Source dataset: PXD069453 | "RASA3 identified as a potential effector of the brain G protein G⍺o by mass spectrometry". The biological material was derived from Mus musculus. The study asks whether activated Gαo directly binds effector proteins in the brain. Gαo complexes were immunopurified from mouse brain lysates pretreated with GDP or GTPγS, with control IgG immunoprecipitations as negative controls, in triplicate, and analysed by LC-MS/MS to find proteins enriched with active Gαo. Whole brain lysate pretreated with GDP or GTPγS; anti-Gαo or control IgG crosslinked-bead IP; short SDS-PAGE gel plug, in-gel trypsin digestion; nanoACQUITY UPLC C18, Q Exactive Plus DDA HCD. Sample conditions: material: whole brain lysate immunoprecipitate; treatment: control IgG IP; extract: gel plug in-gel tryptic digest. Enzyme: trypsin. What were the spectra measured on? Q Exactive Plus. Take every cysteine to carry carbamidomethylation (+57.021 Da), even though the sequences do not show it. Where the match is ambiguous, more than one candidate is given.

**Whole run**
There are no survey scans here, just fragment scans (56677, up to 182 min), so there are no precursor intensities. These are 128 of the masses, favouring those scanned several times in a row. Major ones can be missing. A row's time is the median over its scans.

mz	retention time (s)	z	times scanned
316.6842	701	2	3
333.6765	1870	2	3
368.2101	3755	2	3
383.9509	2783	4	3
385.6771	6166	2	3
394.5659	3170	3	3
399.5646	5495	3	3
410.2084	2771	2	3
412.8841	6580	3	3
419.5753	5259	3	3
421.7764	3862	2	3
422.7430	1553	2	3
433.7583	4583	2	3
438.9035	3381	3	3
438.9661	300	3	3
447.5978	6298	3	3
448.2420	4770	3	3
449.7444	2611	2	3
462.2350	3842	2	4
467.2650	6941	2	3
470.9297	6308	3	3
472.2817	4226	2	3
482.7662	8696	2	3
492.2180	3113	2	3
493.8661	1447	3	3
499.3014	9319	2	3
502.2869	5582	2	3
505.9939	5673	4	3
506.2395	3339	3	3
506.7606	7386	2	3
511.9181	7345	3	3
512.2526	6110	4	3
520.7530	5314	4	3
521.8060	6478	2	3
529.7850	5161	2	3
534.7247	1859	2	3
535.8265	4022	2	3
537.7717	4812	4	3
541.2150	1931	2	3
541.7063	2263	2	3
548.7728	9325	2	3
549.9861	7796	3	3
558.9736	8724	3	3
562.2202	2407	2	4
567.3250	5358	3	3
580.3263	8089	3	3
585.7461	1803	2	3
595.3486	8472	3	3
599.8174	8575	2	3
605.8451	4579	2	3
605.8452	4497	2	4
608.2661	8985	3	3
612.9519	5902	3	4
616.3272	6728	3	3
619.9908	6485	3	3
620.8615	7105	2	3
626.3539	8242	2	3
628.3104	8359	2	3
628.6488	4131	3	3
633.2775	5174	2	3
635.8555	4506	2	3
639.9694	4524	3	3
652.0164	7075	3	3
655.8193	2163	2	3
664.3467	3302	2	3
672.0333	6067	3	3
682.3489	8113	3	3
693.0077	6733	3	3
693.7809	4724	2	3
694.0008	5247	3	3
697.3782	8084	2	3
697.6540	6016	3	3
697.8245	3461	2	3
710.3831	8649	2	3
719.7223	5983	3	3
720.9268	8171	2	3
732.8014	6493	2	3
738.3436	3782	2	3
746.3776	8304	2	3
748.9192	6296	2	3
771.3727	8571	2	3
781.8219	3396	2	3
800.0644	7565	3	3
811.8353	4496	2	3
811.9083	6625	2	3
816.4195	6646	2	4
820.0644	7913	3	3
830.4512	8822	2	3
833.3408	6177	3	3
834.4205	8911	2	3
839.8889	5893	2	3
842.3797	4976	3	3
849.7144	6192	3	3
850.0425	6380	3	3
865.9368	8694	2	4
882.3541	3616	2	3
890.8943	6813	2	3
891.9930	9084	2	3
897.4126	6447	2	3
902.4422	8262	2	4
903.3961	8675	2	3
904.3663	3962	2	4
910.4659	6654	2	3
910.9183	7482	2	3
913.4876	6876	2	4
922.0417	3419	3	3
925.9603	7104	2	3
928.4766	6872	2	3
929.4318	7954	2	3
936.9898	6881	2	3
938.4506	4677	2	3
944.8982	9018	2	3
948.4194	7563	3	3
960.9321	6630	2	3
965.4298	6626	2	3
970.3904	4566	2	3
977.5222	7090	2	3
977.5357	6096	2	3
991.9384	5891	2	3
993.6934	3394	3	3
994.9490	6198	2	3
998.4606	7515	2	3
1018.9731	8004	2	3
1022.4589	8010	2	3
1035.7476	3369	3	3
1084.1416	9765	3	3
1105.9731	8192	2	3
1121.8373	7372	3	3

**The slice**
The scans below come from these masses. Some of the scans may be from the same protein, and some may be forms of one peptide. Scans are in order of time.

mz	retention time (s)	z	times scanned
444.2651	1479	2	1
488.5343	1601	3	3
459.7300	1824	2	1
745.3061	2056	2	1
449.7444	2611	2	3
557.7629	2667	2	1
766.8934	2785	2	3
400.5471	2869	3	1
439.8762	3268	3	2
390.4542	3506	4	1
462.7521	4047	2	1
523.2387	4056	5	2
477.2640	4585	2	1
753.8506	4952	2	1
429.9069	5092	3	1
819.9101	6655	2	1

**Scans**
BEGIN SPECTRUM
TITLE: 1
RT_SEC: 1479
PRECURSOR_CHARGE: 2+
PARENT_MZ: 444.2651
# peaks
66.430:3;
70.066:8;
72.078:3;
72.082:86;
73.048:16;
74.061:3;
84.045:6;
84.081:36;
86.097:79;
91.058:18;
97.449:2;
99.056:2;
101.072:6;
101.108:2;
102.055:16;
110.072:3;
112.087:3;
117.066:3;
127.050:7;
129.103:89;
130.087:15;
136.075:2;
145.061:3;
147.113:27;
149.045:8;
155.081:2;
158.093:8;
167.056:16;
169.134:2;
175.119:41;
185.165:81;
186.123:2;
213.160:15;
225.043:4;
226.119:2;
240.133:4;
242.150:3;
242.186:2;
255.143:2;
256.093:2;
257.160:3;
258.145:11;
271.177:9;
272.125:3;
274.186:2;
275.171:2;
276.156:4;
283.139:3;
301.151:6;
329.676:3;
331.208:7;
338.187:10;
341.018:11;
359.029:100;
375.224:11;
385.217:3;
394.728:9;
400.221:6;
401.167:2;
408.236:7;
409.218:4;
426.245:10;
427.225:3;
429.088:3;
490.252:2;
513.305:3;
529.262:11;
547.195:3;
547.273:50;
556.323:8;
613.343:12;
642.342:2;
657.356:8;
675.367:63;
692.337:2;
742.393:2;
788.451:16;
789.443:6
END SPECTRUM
Candidate peptides:
1. VLKGDVEK - 99%
Annotated peaks:
129.10 → y1-H2O
72.08 → immonium V
185.17 → a2
86.10 → immonium L/I
675.37 → y6
547.27 → y5
84.08 → immonium K-NH3
147.11 → y1
102.06 → immonium E
788.45 → y7
130.09 → y1-NH3
213.16 → b2
258.15 → y2-H2O
375.22 → y3
529.26 → y5-H2O
338.19 → y6²⁺
394.73 → y7²⁺
657.36 → y6-H2O
400.22 → internal KGDV
301.15 → internal KGD
84.05 → immonium E-H2O
276.16 → y2
272.13 → internal GDV
513.31 → b5
329.68 → y6-NH3²⁺
490.25 → y4
242.19 → internal LK
101.11 → immonium K
401.17 → internal GDVE
186.12 → internal KG

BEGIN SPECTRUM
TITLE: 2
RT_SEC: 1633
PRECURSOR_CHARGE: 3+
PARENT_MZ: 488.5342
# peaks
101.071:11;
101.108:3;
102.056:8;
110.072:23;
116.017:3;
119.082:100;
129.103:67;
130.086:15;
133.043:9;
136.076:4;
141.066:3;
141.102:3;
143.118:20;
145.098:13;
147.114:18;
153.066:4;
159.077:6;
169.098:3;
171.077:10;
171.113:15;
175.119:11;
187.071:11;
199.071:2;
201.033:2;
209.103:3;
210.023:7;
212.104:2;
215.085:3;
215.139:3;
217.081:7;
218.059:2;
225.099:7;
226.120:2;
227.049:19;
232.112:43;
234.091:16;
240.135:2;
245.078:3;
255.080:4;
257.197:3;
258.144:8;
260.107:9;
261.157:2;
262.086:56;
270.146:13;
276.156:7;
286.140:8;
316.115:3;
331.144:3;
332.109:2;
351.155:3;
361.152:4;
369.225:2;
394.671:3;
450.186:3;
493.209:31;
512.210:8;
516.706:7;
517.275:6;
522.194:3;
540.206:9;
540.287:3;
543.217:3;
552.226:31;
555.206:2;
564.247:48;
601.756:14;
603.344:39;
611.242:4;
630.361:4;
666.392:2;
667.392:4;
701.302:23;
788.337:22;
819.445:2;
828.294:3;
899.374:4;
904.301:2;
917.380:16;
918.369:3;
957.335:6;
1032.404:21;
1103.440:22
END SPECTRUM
Candidate peptides:
1. TCVADESHAGCEK - 99%
Annotated peaks:
129.10 → y1-H2O
262.09 → b2
564.25 → y5
232.11 → internal CV-CO
493.21 → y4
552.23 → y10²⁺
110.07 → immonium H
701.30 → y6
788.34 → y7
1103.44 → y10
1032.40 → y9
143.12 → internal VA-CO
147.11 → y1
234.09 → a2
917.38 → y8
171.11 → internal VA
130.09 → y1-NH3
601.76 → y11²⁺
187.07 → internal AD
260.11 → internal CV
133.04 → immonium C(cam)
258.14 → y2-H2O
286.14 → internal VAD
102.06 → immonium E
276.16 → y2
225.10 → internal SH
516.71 → y9²⁺
217.08 → internal ES
159.08 → internal AD-CO
899.37 → y8-H2O
361.15 → b3
394.67 → y7²⁺
351.16 → y6²⁺
245.08 → internal DE
450.19 → y8-H2O²⁺
101.11 → immonium K
209.10 → internal HA
331.14 → internal CVA
316.12 → internal ADE
543.22 → y10-H2O²⁺
199.07 → internal ES-H2O
218.06 → internal GC
332.11 → internal DES

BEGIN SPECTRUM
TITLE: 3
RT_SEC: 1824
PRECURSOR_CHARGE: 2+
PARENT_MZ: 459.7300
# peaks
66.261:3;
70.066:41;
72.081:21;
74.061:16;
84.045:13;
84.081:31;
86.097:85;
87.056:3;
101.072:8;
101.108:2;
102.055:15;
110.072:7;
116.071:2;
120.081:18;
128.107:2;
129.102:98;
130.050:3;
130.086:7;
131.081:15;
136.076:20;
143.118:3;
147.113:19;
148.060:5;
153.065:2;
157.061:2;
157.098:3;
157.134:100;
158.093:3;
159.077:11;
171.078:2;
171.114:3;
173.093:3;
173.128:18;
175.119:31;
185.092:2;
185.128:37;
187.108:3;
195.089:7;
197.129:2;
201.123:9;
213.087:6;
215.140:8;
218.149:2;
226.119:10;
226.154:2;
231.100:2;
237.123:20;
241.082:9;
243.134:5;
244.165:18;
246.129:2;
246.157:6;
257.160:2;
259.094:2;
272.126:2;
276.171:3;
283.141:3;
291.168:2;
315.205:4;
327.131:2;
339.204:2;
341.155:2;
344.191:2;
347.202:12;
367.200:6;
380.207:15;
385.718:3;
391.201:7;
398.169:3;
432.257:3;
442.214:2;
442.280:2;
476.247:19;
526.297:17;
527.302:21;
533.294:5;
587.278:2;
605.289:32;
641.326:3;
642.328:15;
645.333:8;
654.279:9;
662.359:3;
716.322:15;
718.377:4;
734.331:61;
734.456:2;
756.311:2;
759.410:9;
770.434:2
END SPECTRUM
Candidate peptides:
1. ALEEETAR - 99%
Annotated peaks:
157.13 → a2
86.10 → immonium L/I
734.33 → y6
185.13 → b2
605.29 → y5
175.12 → y1
476.25 → y4
74.06 → immonium T
716.32 → y6-H2O
102.06 → immonium E
84.05 → immonium E-H2O
347.20 → y3
246.16 → y2
158.09 → y1-NH3
587.28 → y5-H2O

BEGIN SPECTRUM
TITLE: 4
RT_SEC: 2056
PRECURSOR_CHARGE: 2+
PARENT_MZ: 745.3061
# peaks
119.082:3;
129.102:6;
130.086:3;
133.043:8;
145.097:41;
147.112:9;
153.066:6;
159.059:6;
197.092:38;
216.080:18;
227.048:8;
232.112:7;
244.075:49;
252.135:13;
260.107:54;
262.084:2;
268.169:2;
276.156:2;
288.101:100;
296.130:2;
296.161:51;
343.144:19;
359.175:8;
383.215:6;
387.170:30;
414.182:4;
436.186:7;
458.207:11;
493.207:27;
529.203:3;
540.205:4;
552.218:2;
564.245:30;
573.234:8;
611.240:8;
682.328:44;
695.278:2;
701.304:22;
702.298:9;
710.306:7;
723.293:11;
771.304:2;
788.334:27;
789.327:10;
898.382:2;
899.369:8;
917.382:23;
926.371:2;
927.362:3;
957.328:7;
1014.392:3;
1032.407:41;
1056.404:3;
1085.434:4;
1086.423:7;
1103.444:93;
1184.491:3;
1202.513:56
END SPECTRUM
Against scan 2, this peptide measures about 26.02 Da heavier. Recurring here: scan 2's y2, y4, y5, y6, y7, y8, y9 and y10. Moved by the same mass: scan 2's b2 to 288.10, b3 to 387.17.
Candidate peptides:
1. [+26.0157]-TCVADESHAGCEK - 85%
Annotated peaks:
288.10 → b2
1103.44 → y10
1202.51 → y11
260.11 → a2
1032.41 → y9
564.25 → y5
387.17 → b3
493.21 → y4
788.33 → y7
917.38 → y8
701.30 → y6
458.21 → b4
147.11 → y1
899.37 → y8-H2O
573.23 → b5
359.18 → a3
133.04 → immonium C(cam)
436.19 → y3
1086.42 → y10-NH3
129.10 → y1-H2O
1085.43 → y10-H2O
1014.39 → y9-H2O
1184.49 → y11-H2O
130.09 → y1-NH3
276.16 → y2
771.30 → b7-H2O
926.37 → b8

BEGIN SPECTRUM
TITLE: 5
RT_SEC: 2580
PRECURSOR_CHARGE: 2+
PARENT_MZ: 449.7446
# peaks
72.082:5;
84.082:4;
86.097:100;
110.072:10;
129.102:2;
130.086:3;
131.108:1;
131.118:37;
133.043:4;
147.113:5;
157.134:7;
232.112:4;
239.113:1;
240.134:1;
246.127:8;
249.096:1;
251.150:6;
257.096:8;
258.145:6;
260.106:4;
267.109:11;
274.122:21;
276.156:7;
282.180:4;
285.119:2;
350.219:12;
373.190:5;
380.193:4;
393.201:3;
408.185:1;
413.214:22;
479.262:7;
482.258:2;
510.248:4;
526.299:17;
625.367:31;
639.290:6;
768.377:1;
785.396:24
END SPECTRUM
Candidate peptides:
1. LCVLHEK - 99%
Annotated peaks:
86.10 → immonium L/I
625.37 → y5
785.40 → y6
413.21 → y3
274.12 → b2
526.30 → y4
350.22 → internal VLH
267.11 → internal HE
110.07 → immonium H
246.13 → a2
479.26 → internal VLHE
276.16 → y2
251.15 → internal LH
258.15 → y2-H2O
373.19 → b3
72.08 → immonium V
147.11 → y1
84.08 → immonium K-NH3
380.19 → internal LHE
260.11 → internal CV
232.11 → internal CV-CO
510.25 → internal CVLH
133.04 → immonium C(cam)
393.20 → y6²⁺
130.09 → y1-NH3
129.10 → y1-H2O
768.38 → y6-NH3
249.10 → internal HE-H2O
239.11 → internal HE-CO

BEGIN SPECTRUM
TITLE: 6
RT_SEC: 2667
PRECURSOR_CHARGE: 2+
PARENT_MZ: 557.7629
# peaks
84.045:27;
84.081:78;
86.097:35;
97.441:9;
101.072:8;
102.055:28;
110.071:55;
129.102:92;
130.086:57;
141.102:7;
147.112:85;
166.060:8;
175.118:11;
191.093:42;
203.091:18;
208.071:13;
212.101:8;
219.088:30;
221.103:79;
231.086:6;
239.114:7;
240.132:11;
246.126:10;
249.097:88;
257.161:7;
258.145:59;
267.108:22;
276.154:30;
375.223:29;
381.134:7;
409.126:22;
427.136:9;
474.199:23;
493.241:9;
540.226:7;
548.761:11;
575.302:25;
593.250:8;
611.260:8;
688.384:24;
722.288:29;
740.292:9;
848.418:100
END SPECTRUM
Candidate peptides:
1. [+42.0106]-SHCIAEVEK - 90%
Annotated peaks:
848.42 → y7
129.10 → y1-H2O
249.10 → b2-H2O
147.11 → y1
84.08 → immonium K-NH3
258.15 → y2-H2O
130.09 → y1-NH3
110.07 → immonium H
86.10 → immonium L/I
276.15 → y2
375.22 → y3
722.29 → b6-H2O
102.06 → a1
84.05 → immonium E-H2O
575.30 → y5
688.38 → y6
474.20 → internal CIAE
409.13 → b3-H2O
267.11 → b2
548.76 → prec-H2O²⁺
427.14 → b3
493.24 → y8²⁺
593.25 → b5-H2O
611.26 → b5
540.23 → b4
239.11 → a2

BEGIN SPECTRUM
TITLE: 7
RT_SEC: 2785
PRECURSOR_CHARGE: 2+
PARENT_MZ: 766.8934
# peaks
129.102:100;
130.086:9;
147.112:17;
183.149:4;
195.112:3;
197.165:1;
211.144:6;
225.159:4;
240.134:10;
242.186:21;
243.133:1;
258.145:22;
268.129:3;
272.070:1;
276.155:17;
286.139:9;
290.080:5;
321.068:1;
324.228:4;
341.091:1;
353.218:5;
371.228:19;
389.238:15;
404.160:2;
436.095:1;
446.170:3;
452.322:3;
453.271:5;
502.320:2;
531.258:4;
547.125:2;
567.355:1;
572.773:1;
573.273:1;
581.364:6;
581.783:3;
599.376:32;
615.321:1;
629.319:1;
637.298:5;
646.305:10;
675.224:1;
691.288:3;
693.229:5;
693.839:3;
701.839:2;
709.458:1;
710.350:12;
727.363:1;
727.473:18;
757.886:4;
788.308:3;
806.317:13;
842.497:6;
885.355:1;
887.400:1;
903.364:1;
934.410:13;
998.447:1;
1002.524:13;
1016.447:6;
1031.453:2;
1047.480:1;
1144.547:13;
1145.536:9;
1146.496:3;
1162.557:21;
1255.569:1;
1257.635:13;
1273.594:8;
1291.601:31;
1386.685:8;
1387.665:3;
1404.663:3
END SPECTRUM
Candidate peptides:
1. LKECCDKPLLEK - 99%
Annotated peaks:
129.10 → y1-H2O
599.38 → y5
1291.60 → y10
258.15 → y2-H2O
242.19 → b2
1162.56 → y9
371.23 → b3
727.47 → y6
276.16 → y2
147.11 → y1
389.24 → y3
806.32 → b6
934.41 → b7
1002.52 → y8
1144.55 → b9
1257.64 → b10
710.35 → y11²⁺
646.31 → y10²⁺
1145.54 → y9-NH3
130.09 → y1-NH3
1273.59 → y10-H2O
1386.69 → b11
842.50 → y7
211.14 → internal PL
581.36 → y5-H2O
453.27 → internal PLLE
637.30 → y10-H2O²⁺
353.22 → b3-H2O
290.08 → internal EC
183.15 → internal PL-CO
531.26 → b4
324.23 → internal PLL
757.89 → prec-H2O²⁺
225.16 → b2-NH3
691.29 → b5
452.32 → internal KPLL
581.78 → y9²⁺
788.31 → b6-H2O
693.84 → b11²⁺
502.32 → y4
701.84 → y11-NH3²⁺
404.16 → internal CDK
709.46 → y6-H2O
321.07 → internal CC
573.27 → y9-NH3²⁺
272.07 → internal EC-H2O
243.13 → internal LE
629.32 → b10²⁺
572.77 → b9²⁺
436.10 → internal CCD

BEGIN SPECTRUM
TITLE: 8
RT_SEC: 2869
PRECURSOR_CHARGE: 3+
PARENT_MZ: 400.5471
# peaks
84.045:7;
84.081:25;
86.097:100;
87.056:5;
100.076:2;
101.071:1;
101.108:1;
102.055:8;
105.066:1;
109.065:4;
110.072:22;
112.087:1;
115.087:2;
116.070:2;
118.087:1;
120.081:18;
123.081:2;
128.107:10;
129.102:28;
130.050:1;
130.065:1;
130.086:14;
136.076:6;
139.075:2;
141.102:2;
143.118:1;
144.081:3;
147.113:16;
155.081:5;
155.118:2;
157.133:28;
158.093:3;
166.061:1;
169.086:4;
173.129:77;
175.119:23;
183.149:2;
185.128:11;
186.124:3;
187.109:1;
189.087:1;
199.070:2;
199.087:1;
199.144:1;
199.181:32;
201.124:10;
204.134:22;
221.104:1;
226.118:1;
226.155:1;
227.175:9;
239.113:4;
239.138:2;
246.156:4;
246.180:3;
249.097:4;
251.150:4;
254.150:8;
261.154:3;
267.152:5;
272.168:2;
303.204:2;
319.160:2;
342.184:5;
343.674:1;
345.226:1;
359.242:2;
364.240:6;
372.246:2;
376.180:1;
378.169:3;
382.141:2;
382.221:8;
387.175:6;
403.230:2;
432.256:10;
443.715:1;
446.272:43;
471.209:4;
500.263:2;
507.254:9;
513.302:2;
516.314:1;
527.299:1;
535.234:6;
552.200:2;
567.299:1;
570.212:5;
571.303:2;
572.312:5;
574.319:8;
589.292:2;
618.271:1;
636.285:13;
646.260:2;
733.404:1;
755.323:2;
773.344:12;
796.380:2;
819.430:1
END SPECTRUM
Candidate peptides:
1. SIIIHTSEDGK - 99%
Annotated peaks:
86.10 → immonium L/I
173.13 → a2
199.18 → internal II-CO
129.10 → y1-H2O
84.08 → immonium K-NH3
110.07 → immonium H
204.13 → y2
147.11 → y1
130.09 → y1-NH3
636.29 → y6
773.34 → y7
201.12 → b2
227.18 → internal II
102.06 → immonium E
84.05 → immonium E-H2O
535.23 → y5
387.18 → y7²⁺
251.15 → internal IH
239.11 → internal HT
378.17 → y7-H2O²⁺
186.12 → y2-H2O
319.16 → y3
500.26 → y9²⁺
755.32 → y7-H2O
443.72 → y8²⁺
189.09 → internal TS
101.11 → immonium K
187.11 → y2-NH3
618.27 → y6-H2O
221.10 → internal HT-H2O

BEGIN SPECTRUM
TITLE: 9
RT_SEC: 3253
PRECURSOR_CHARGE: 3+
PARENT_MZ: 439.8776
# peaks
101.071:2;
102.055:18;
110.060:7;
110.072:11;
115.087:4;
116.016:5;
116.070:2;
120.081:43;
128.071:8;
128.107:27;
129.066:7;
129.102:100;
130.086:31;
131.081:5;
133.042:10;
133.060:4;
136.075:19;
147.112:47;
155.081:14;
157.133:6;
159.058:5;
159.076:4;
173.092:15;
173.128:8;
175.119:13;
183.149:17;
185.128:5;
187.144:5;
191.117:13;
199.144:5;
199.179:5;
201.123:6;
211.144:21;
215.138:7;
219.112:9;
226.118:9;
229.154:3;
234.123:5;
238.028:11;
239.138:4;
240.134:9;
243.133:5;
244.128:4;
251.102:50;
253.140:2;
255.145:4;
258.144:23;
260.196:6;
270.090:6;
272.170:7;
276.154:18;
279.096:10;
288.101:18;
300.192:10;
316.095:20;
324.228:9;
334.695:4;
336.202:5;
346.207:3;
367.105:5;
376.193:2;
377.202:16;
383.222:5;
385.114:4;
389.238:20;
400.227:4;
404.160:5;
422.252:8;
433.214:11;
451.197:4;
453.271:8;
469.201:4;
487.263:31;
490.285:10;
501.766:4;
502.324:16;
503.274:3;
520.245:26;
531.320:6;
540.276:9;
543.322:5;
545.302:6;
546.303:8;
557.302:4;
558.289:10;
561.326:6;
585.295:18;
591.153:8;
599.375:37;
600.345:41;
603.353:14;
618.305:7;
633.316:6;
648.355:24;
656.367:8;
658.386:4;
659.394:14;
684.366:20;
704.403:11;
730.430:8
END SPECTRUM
Relative to scan 7, the neutral mass is about 215.16 Da lighter. Recurring here: that scan's y1, y2, y3, y4 and y5. Moved by the same mass: scan 7's b4 to 316.10 (b2 here), b6 to 591.15 (b4 here).
Candidate peptides:
1. [+26.0157]-ECCDKPLLEK - 90%
Annotated peaks:
129.10 → y1-H2O
147.11 → y1
599.38 → y5
130.09 → y1-NH3
258.14 → y2-H2O
316.10 → b2
389.24 → y3
288.10 → a2
102.06 → immonium E
276.15 → y2
502.32 → y4
300.19 → y5²⁺
133.04 → immonium C(cam)
324.23 → internal PLL
128.07 → a1
591.15 → b4
453.27 → internal PLLE
404.16 → internal CDK
501.77 → y8²⁺

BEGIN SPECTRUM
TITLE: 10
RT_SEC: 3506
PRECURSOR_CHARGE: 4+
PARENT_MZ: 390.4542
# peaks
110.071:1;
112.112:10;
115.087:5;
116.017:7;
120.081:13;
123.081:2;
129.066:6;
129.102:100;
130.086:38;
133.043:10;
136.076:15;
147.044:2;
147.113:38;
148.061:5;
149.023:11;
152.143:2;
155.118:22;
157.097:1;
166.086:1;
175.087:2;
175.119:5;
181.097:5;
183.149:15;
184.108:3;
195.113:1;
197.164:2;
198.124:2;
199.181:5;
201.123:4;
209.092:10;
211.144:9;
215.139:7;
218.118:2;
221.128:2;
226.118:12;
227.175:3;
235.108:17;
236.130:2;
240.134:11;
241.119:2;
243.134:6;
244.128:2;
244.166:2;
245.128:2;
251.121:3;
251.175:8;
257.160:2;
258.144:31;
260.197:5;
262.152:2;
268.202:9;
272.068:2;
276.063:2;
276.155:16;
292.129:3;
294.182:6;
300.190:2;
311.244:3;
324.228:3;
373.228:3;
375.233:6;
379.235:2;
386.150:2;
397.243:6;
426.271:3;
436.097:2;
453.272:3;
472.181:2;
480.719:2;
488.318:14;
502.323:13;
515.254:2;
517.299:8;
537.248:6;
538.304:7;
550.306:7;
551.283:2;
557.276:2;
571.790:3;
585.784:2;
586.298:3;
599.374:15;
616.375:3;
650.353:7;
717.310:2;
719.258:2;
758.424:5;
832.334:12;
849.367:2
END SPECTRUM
Against scan 7, this peptide measures about 26.02 Da heavier. Shared peaks include that scan's y1, y2, y4 and y5. Moved by the same mass: scan 7's b2 to 268.20, b3 to 397.24, b4 to 557.28, b5 to 717.31, b6 to 832.33.
Candidate peptides:
1. [+26.0157]-LKECCDKPLLEK - 85%
Annotated peaks:
129.10 → y1-H2O
147.11 → y1
130.09 → y1-NH3
258.14 → y2-H2O
276.16 → y2
599.37 → y5
502.32 → y4
832.33 → b6
133.04 → immonium C(cam)
112.11 → a1
268.20 → b2
251.18 → b2-NH3
397.24 → b3
324.23 → internal PLL
453.27 → internal PLLE
480.72 → b7²⁺
379.24 → b3-H2O
717.31 → b5
300.19 → y5²⁺
585.78 → b9²⁺
436.10 → internal CCD
557.28 → b4

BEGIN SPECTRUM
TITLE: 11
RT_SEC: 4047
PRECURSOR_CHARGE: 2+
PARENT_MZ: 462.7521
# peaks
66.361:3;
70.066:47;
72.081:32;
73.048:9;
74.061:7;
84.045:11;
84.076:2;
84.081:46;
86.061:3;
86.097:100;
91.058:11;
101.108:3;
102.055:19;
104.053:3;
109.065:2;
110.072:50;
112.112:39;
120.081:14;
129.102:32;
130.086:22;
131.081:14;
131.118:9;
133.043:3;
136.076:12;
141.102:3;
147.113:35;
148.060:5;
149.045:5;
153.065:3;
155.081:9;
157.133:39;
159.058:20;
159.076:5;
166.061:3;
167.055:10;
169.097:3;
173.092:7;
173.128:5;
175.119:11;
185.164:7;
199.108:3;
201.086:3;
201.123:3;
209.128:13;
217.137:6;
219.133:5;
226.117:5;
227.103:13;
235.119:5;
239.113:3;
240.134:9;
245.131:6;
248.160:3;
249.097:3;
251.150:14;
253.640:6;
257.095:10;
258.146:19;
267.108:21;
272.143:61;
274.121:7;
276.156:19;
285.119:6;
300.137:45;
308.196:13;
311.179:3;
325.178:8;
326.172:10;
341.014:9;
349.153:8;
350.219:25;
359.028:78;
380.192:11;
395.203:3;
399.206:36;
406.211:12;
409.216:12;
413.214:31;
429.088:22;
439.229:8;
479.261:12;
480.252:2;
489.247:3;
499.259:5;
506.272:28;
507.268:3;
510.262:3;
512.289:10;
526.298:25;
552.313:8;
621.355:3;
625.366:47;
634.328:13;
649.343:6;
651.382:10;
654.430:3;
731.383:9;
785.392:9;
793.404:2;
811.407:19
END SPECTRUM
Compared with scan 5, the neutral mass is about 26.01 Da heavier. The peaks in common include scan 5's y1, y2, y3, y4, y5 and y6. Shifted by that mass: that scan's b2 to 300.14, b3 to 399.21.
Candidate peptides:
1. [+26.0157]-LCVLHEK - 85%
Annotated peaks:
86.10 → immonium L/I
272.14 → a2
110.07 → immonium H
625.37 → y5
84.08 → immonium K-NH3
300.14 → b2
112.11 → a1
399.21 → b3
147.11 → y1
129.10 → y1-H2O
72.08 → immonium V
413.21 → y3
526.30 → y4
350.22 → internal VLH
130.09 → y1-NH3
267.11 → internal HE
276.16 → y2
102.06 → immonium E
258.15 → y2-H2O
251.15 → internal LH
479.26 → internal VLHE
380.19 → internal LHE
84.05 → immonium E-H2O
512.29 → b4
785.39 → y6
325.18 → b5²⁺
649.34 → b5
395.20 → y3-H2O
133.04 → immonium C(cam)
249.10 → internal HE-H2O
239.11 → internal HE-CO
621.36 → a5
101.11 → immonium K

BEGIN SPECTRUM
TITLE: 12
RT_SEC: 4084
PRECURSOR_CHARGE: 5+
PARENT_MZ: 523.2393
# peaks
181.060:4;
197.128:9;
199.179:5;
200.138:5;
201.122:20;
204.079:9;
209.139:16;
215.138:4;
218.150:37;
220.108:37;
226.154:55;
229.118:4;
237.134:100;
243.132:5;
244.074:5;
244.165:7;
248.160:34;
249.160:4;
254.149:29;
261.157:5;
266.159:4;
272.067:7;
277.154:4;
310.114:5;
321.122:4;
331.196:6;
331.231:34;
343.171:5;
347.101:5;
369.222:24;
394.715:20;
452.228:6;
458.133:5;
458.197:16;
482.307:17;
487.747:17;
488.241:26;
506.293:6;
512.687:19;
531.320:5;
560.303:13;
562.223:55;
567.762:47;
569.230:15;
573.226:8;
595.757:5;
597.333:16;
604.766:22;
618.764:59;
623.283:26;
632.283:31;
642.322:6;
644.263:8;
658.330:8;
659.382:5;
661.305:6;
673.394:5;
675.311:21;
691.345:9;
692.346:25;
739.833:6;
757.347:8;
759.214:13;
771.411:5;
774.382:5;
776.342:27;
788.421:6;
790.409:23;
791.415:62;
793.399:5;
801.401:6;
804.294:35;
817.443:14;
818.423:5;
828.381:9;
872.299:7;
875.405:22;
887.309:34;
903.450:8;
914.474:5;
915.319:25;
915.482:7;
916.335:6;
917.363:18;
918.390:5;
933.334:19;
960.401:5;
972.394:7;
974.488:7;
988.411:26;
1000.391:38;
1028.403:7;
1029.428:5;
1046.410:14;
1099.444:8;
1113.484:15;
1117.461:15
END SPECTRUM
Candidate peptides:
1. VHKECCHGDLLECADDRADLAK - 99%
Annotated peaks:
237.13 → b2
618.76 → b10²⁺
562.22 → b9²⁺
567.76 → y10²⁺
218.15 → y2
331.23 → y3
632.28 → y11²⁺
623.28 → y11-H2O²⁺
675.31 → b11²⁺
394.72 → y7²⁺
201.12 → y2-NH3
487.75 → y9²⁺
458.20 → internal ADDR
209.14 → a2
903.45 → y8
974.49 → y9
452.23 → y8²⁺
739.83 → b12²⁺
788.42 → y7
200.14 → y2-H2O
347.10 → internal CAD
673.39 → y6
310.11 → internal HGD
343.17 → internal DRA

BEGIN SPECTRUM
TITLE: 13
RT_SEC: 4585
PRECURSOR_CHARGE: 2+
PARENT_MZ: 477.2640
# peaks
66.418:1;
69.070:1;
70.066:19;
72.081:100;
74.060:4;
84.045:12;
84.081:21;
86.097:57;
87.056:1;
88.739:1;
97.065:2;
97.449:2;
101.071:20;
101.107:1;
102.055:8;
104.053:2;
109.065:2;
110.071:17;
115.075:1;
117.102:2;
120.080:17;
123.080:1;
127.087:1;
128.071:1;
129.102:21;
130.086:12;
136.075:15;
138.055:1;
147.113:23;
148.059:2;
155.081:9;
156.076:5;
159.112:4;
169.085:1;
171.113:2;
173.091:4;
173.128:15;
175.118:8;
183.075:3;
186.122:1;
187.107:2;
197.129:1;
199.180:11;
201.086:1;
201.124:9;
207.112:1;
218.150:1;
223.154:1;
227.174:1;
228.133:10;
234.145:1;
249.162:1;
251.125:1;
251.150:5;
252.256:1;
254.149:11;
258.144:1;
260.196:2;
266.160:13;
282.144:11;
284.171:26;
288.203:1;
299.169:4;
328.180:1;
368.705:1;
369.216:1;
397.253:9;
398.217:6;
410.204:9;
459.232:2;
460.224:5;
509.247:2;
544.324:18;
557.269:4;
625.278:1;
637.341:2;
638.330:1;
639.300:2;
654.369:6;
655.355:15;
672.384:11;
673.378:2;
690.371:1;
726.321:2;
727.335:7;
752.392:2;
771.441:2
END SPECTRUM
Candidate peptides:
1. [-17.0265]-QAVQFIHK - 99%
Annotated peaks:
72.08 → immonium V
86.10 → immonium L/I
284.17 → y2
147.11 → y1
129.10 → y1-H2O
84.08 → immonium K-NH3
101.07 → immonium Q
544.32 → y4
110.07 → immonium H
120.08 → immonium F
655.36 → y5-NH3
266.16 → y2-H2O
130.09 → y1-NH3
84.05 → a1
282.14 → b3
254.15 → a3
672.38 → y5
228.13 → internal VQ
410.20 → b4
397.25 → y3
155.08 → a2
398.22 → internal FIH
251.15 → internal IH
557.27 → b5
299.17 → internal AVQ
183.08 → b2
771.44 → y6
171.11 → internal AV
328.18 → y5-NH3²⁺
223.15 → internal IH-CO
101.11 → immonium K

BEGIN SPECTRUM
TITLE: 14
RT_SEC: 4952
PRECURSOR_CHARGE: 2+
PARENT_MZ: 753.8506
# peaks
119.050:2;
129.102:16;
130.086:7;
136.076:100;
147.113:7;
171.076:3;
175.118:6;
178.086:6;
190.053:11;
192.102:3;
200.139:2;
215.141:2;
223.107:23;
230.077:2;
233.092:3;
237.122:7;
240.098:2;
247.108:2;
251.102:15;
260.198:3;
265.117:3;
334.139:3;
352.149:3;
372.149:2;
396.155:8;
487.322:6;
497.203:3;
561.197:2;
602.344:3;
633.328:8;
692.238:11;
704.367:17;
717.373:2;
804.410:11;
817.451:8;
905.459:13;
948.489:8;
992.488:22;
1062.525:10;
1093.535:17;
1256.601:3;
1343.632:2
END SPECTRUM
Candidate peptides:
1. YSYTSTSDDNLLK - 99%
Annotated peaks:
136.08 → immonium Y
223.11 → a2
992.49 → y9
1093.54 → y10
129.10 → y1-H2O
251.10 → b2
905.46 → y8
804.41 → y7
396.16 → b3-H2O
237.12 → internal YT-CO
130.09 → y1-NH3
147.11 → y1
487.32 → y4
1256.60 → y11
352.15 → internal SYT
233.09 → b2-H2O
334.14 → internal SYT-H2O
260.20 → y2
602.34 → y5
497.20 → b4-H2O
265.12 → internal YT
1343.63 → y12
717.37 → y6
230.08 → internal DN
247.11 → internal YT-H2O

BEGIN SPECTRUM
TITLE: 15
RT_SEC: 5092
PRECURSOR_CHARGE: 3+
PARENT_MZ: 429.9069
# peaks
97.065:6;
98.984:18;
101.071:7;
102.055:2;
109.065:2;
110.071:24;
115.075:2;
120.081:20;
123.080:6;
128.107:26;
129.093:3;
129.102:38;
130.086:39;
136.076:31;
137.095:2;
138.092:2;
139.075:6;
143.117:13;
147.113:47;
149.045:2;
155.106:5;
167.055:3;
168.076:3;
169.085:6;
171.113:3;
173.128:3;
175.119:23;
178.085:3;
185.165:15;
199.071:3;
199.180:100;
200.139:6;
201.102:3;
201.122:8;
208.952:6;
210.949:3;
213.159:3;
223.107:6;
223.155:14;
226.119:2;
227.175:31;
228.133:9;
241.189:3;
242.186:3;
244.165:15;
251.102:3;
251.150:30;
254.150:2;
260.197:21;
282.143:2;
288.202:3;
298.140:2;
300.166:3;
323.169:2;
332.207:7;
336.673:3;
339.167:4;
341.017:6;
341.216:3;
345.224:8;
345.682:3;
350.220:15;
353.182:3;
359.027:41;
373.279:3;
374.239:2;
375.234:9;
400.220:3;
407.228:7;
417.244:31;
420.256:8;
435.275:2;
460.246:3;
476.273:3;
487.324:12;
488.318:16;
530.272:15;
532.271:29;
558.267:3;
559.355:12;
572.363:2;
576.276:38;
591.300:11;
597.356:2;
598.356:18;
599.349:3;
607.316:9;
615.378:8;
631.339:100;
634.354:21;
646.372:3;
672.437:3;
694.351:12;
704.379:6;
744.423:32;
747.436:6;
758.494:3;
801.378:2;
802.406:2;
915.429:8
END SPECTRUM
Candidate peptides:
1. HLVD[-18.0106]EPQNLIK - 55%
2. HLVDE[-18.0106]PQNLIK - 30%
The doubt is over which residue is modified.
Annotated peaks (top candidate):
147.11 → y1
130.09 → y1-NH3
576.28 → b5
129.10 → y1-H2O
251.15 → b2
110.07 → immonium H
260.20 → y2
598.36 → y5-NH3
244.17 → y4²⁺
350.22 → b3
223.16 → a2
487.32 → y4
615.38 → y5
915.43 → b8
101.07 → immonium Q
332.21 → b3-H2O
373.28 → y3
242.19 → y2-H2O
558.27 → b5-H2O
341.22 → internal NLI
102.06 → immonium E

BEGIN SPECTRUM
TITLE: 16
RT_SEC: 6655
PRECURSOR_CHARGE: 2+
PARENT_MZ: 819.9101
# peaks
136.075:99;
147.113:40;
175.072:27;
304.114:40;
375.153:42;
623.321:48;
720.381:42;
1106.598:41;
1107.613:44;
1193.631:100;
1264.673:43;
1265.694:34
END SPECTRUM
Candidate peptides:
1. SSEAASGIQQCLFLK - 90%
Annotated peaks:
1193.63 → y10
1264.67 → y11
375.15 → b4
1106.60 → y9
304.11 → b3
147.11 → y1
175.07 → b2

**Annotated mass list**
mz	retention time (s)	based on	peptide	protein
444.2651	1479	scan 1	VLKGDVEK	Actr2
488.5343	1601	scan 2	TCVADESHAGCEK	ALB of Bos taurus, a contaminant
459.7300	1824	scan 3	ALEEETAR	Pitpnm1
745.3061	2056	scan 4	[+26.0157]-TCVADESHAGCEK	ALB of Bos taurus, a contaminant
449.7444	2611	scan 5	LCVLHEK	ALB of Bos taurus, a contaminant
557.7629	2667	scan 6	[+42.0106]-SHCIAEVEK	ALB of Bos taurus, a contaminant
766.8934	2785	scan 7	LKECCDKPLLEK	ALB of Bos taurus, a contaminant
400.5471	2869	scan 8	SIIIHTSEDGK	Cnr1
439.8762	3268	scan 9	[+26.0157]-ECCDKPLLEK	ALB of Bos taurus, a contaminant
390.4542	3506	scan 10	[+26.0157]-LKECCDKPLLEK	ALB of Bos taurus, a contaminant
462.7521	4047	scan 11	[+26.0157]-LCVLHEK	ALB of Bos taurus, a contaminant
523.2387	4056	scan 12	VHKECCHGDLLECADDRADLAK	ALB of Bos taurus, a contaminant
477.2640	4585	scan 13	[-17.0265]-QAVQFIHK	Nrip3
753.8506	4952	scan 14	YSYTSTSDDNLLK	Kctd13
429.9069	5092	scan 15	HLVD[-18.0106]EPQNLIK (site uncertain)	ALB of Bos taurus, a contaminant
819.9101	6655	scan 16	SSEAASGIQQCLFLK	Trim32

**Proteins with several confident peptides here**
- Scans 2, 4, 5, 6, 7, 9, 10, 11, 12 and 15: 7 peptides of Albumin (ALB, P02769, Bos taurus), a common contaminant. These scans cover residues 76-88, 264-285, 298-318, 402-412 and 483-489 of its 607 residues.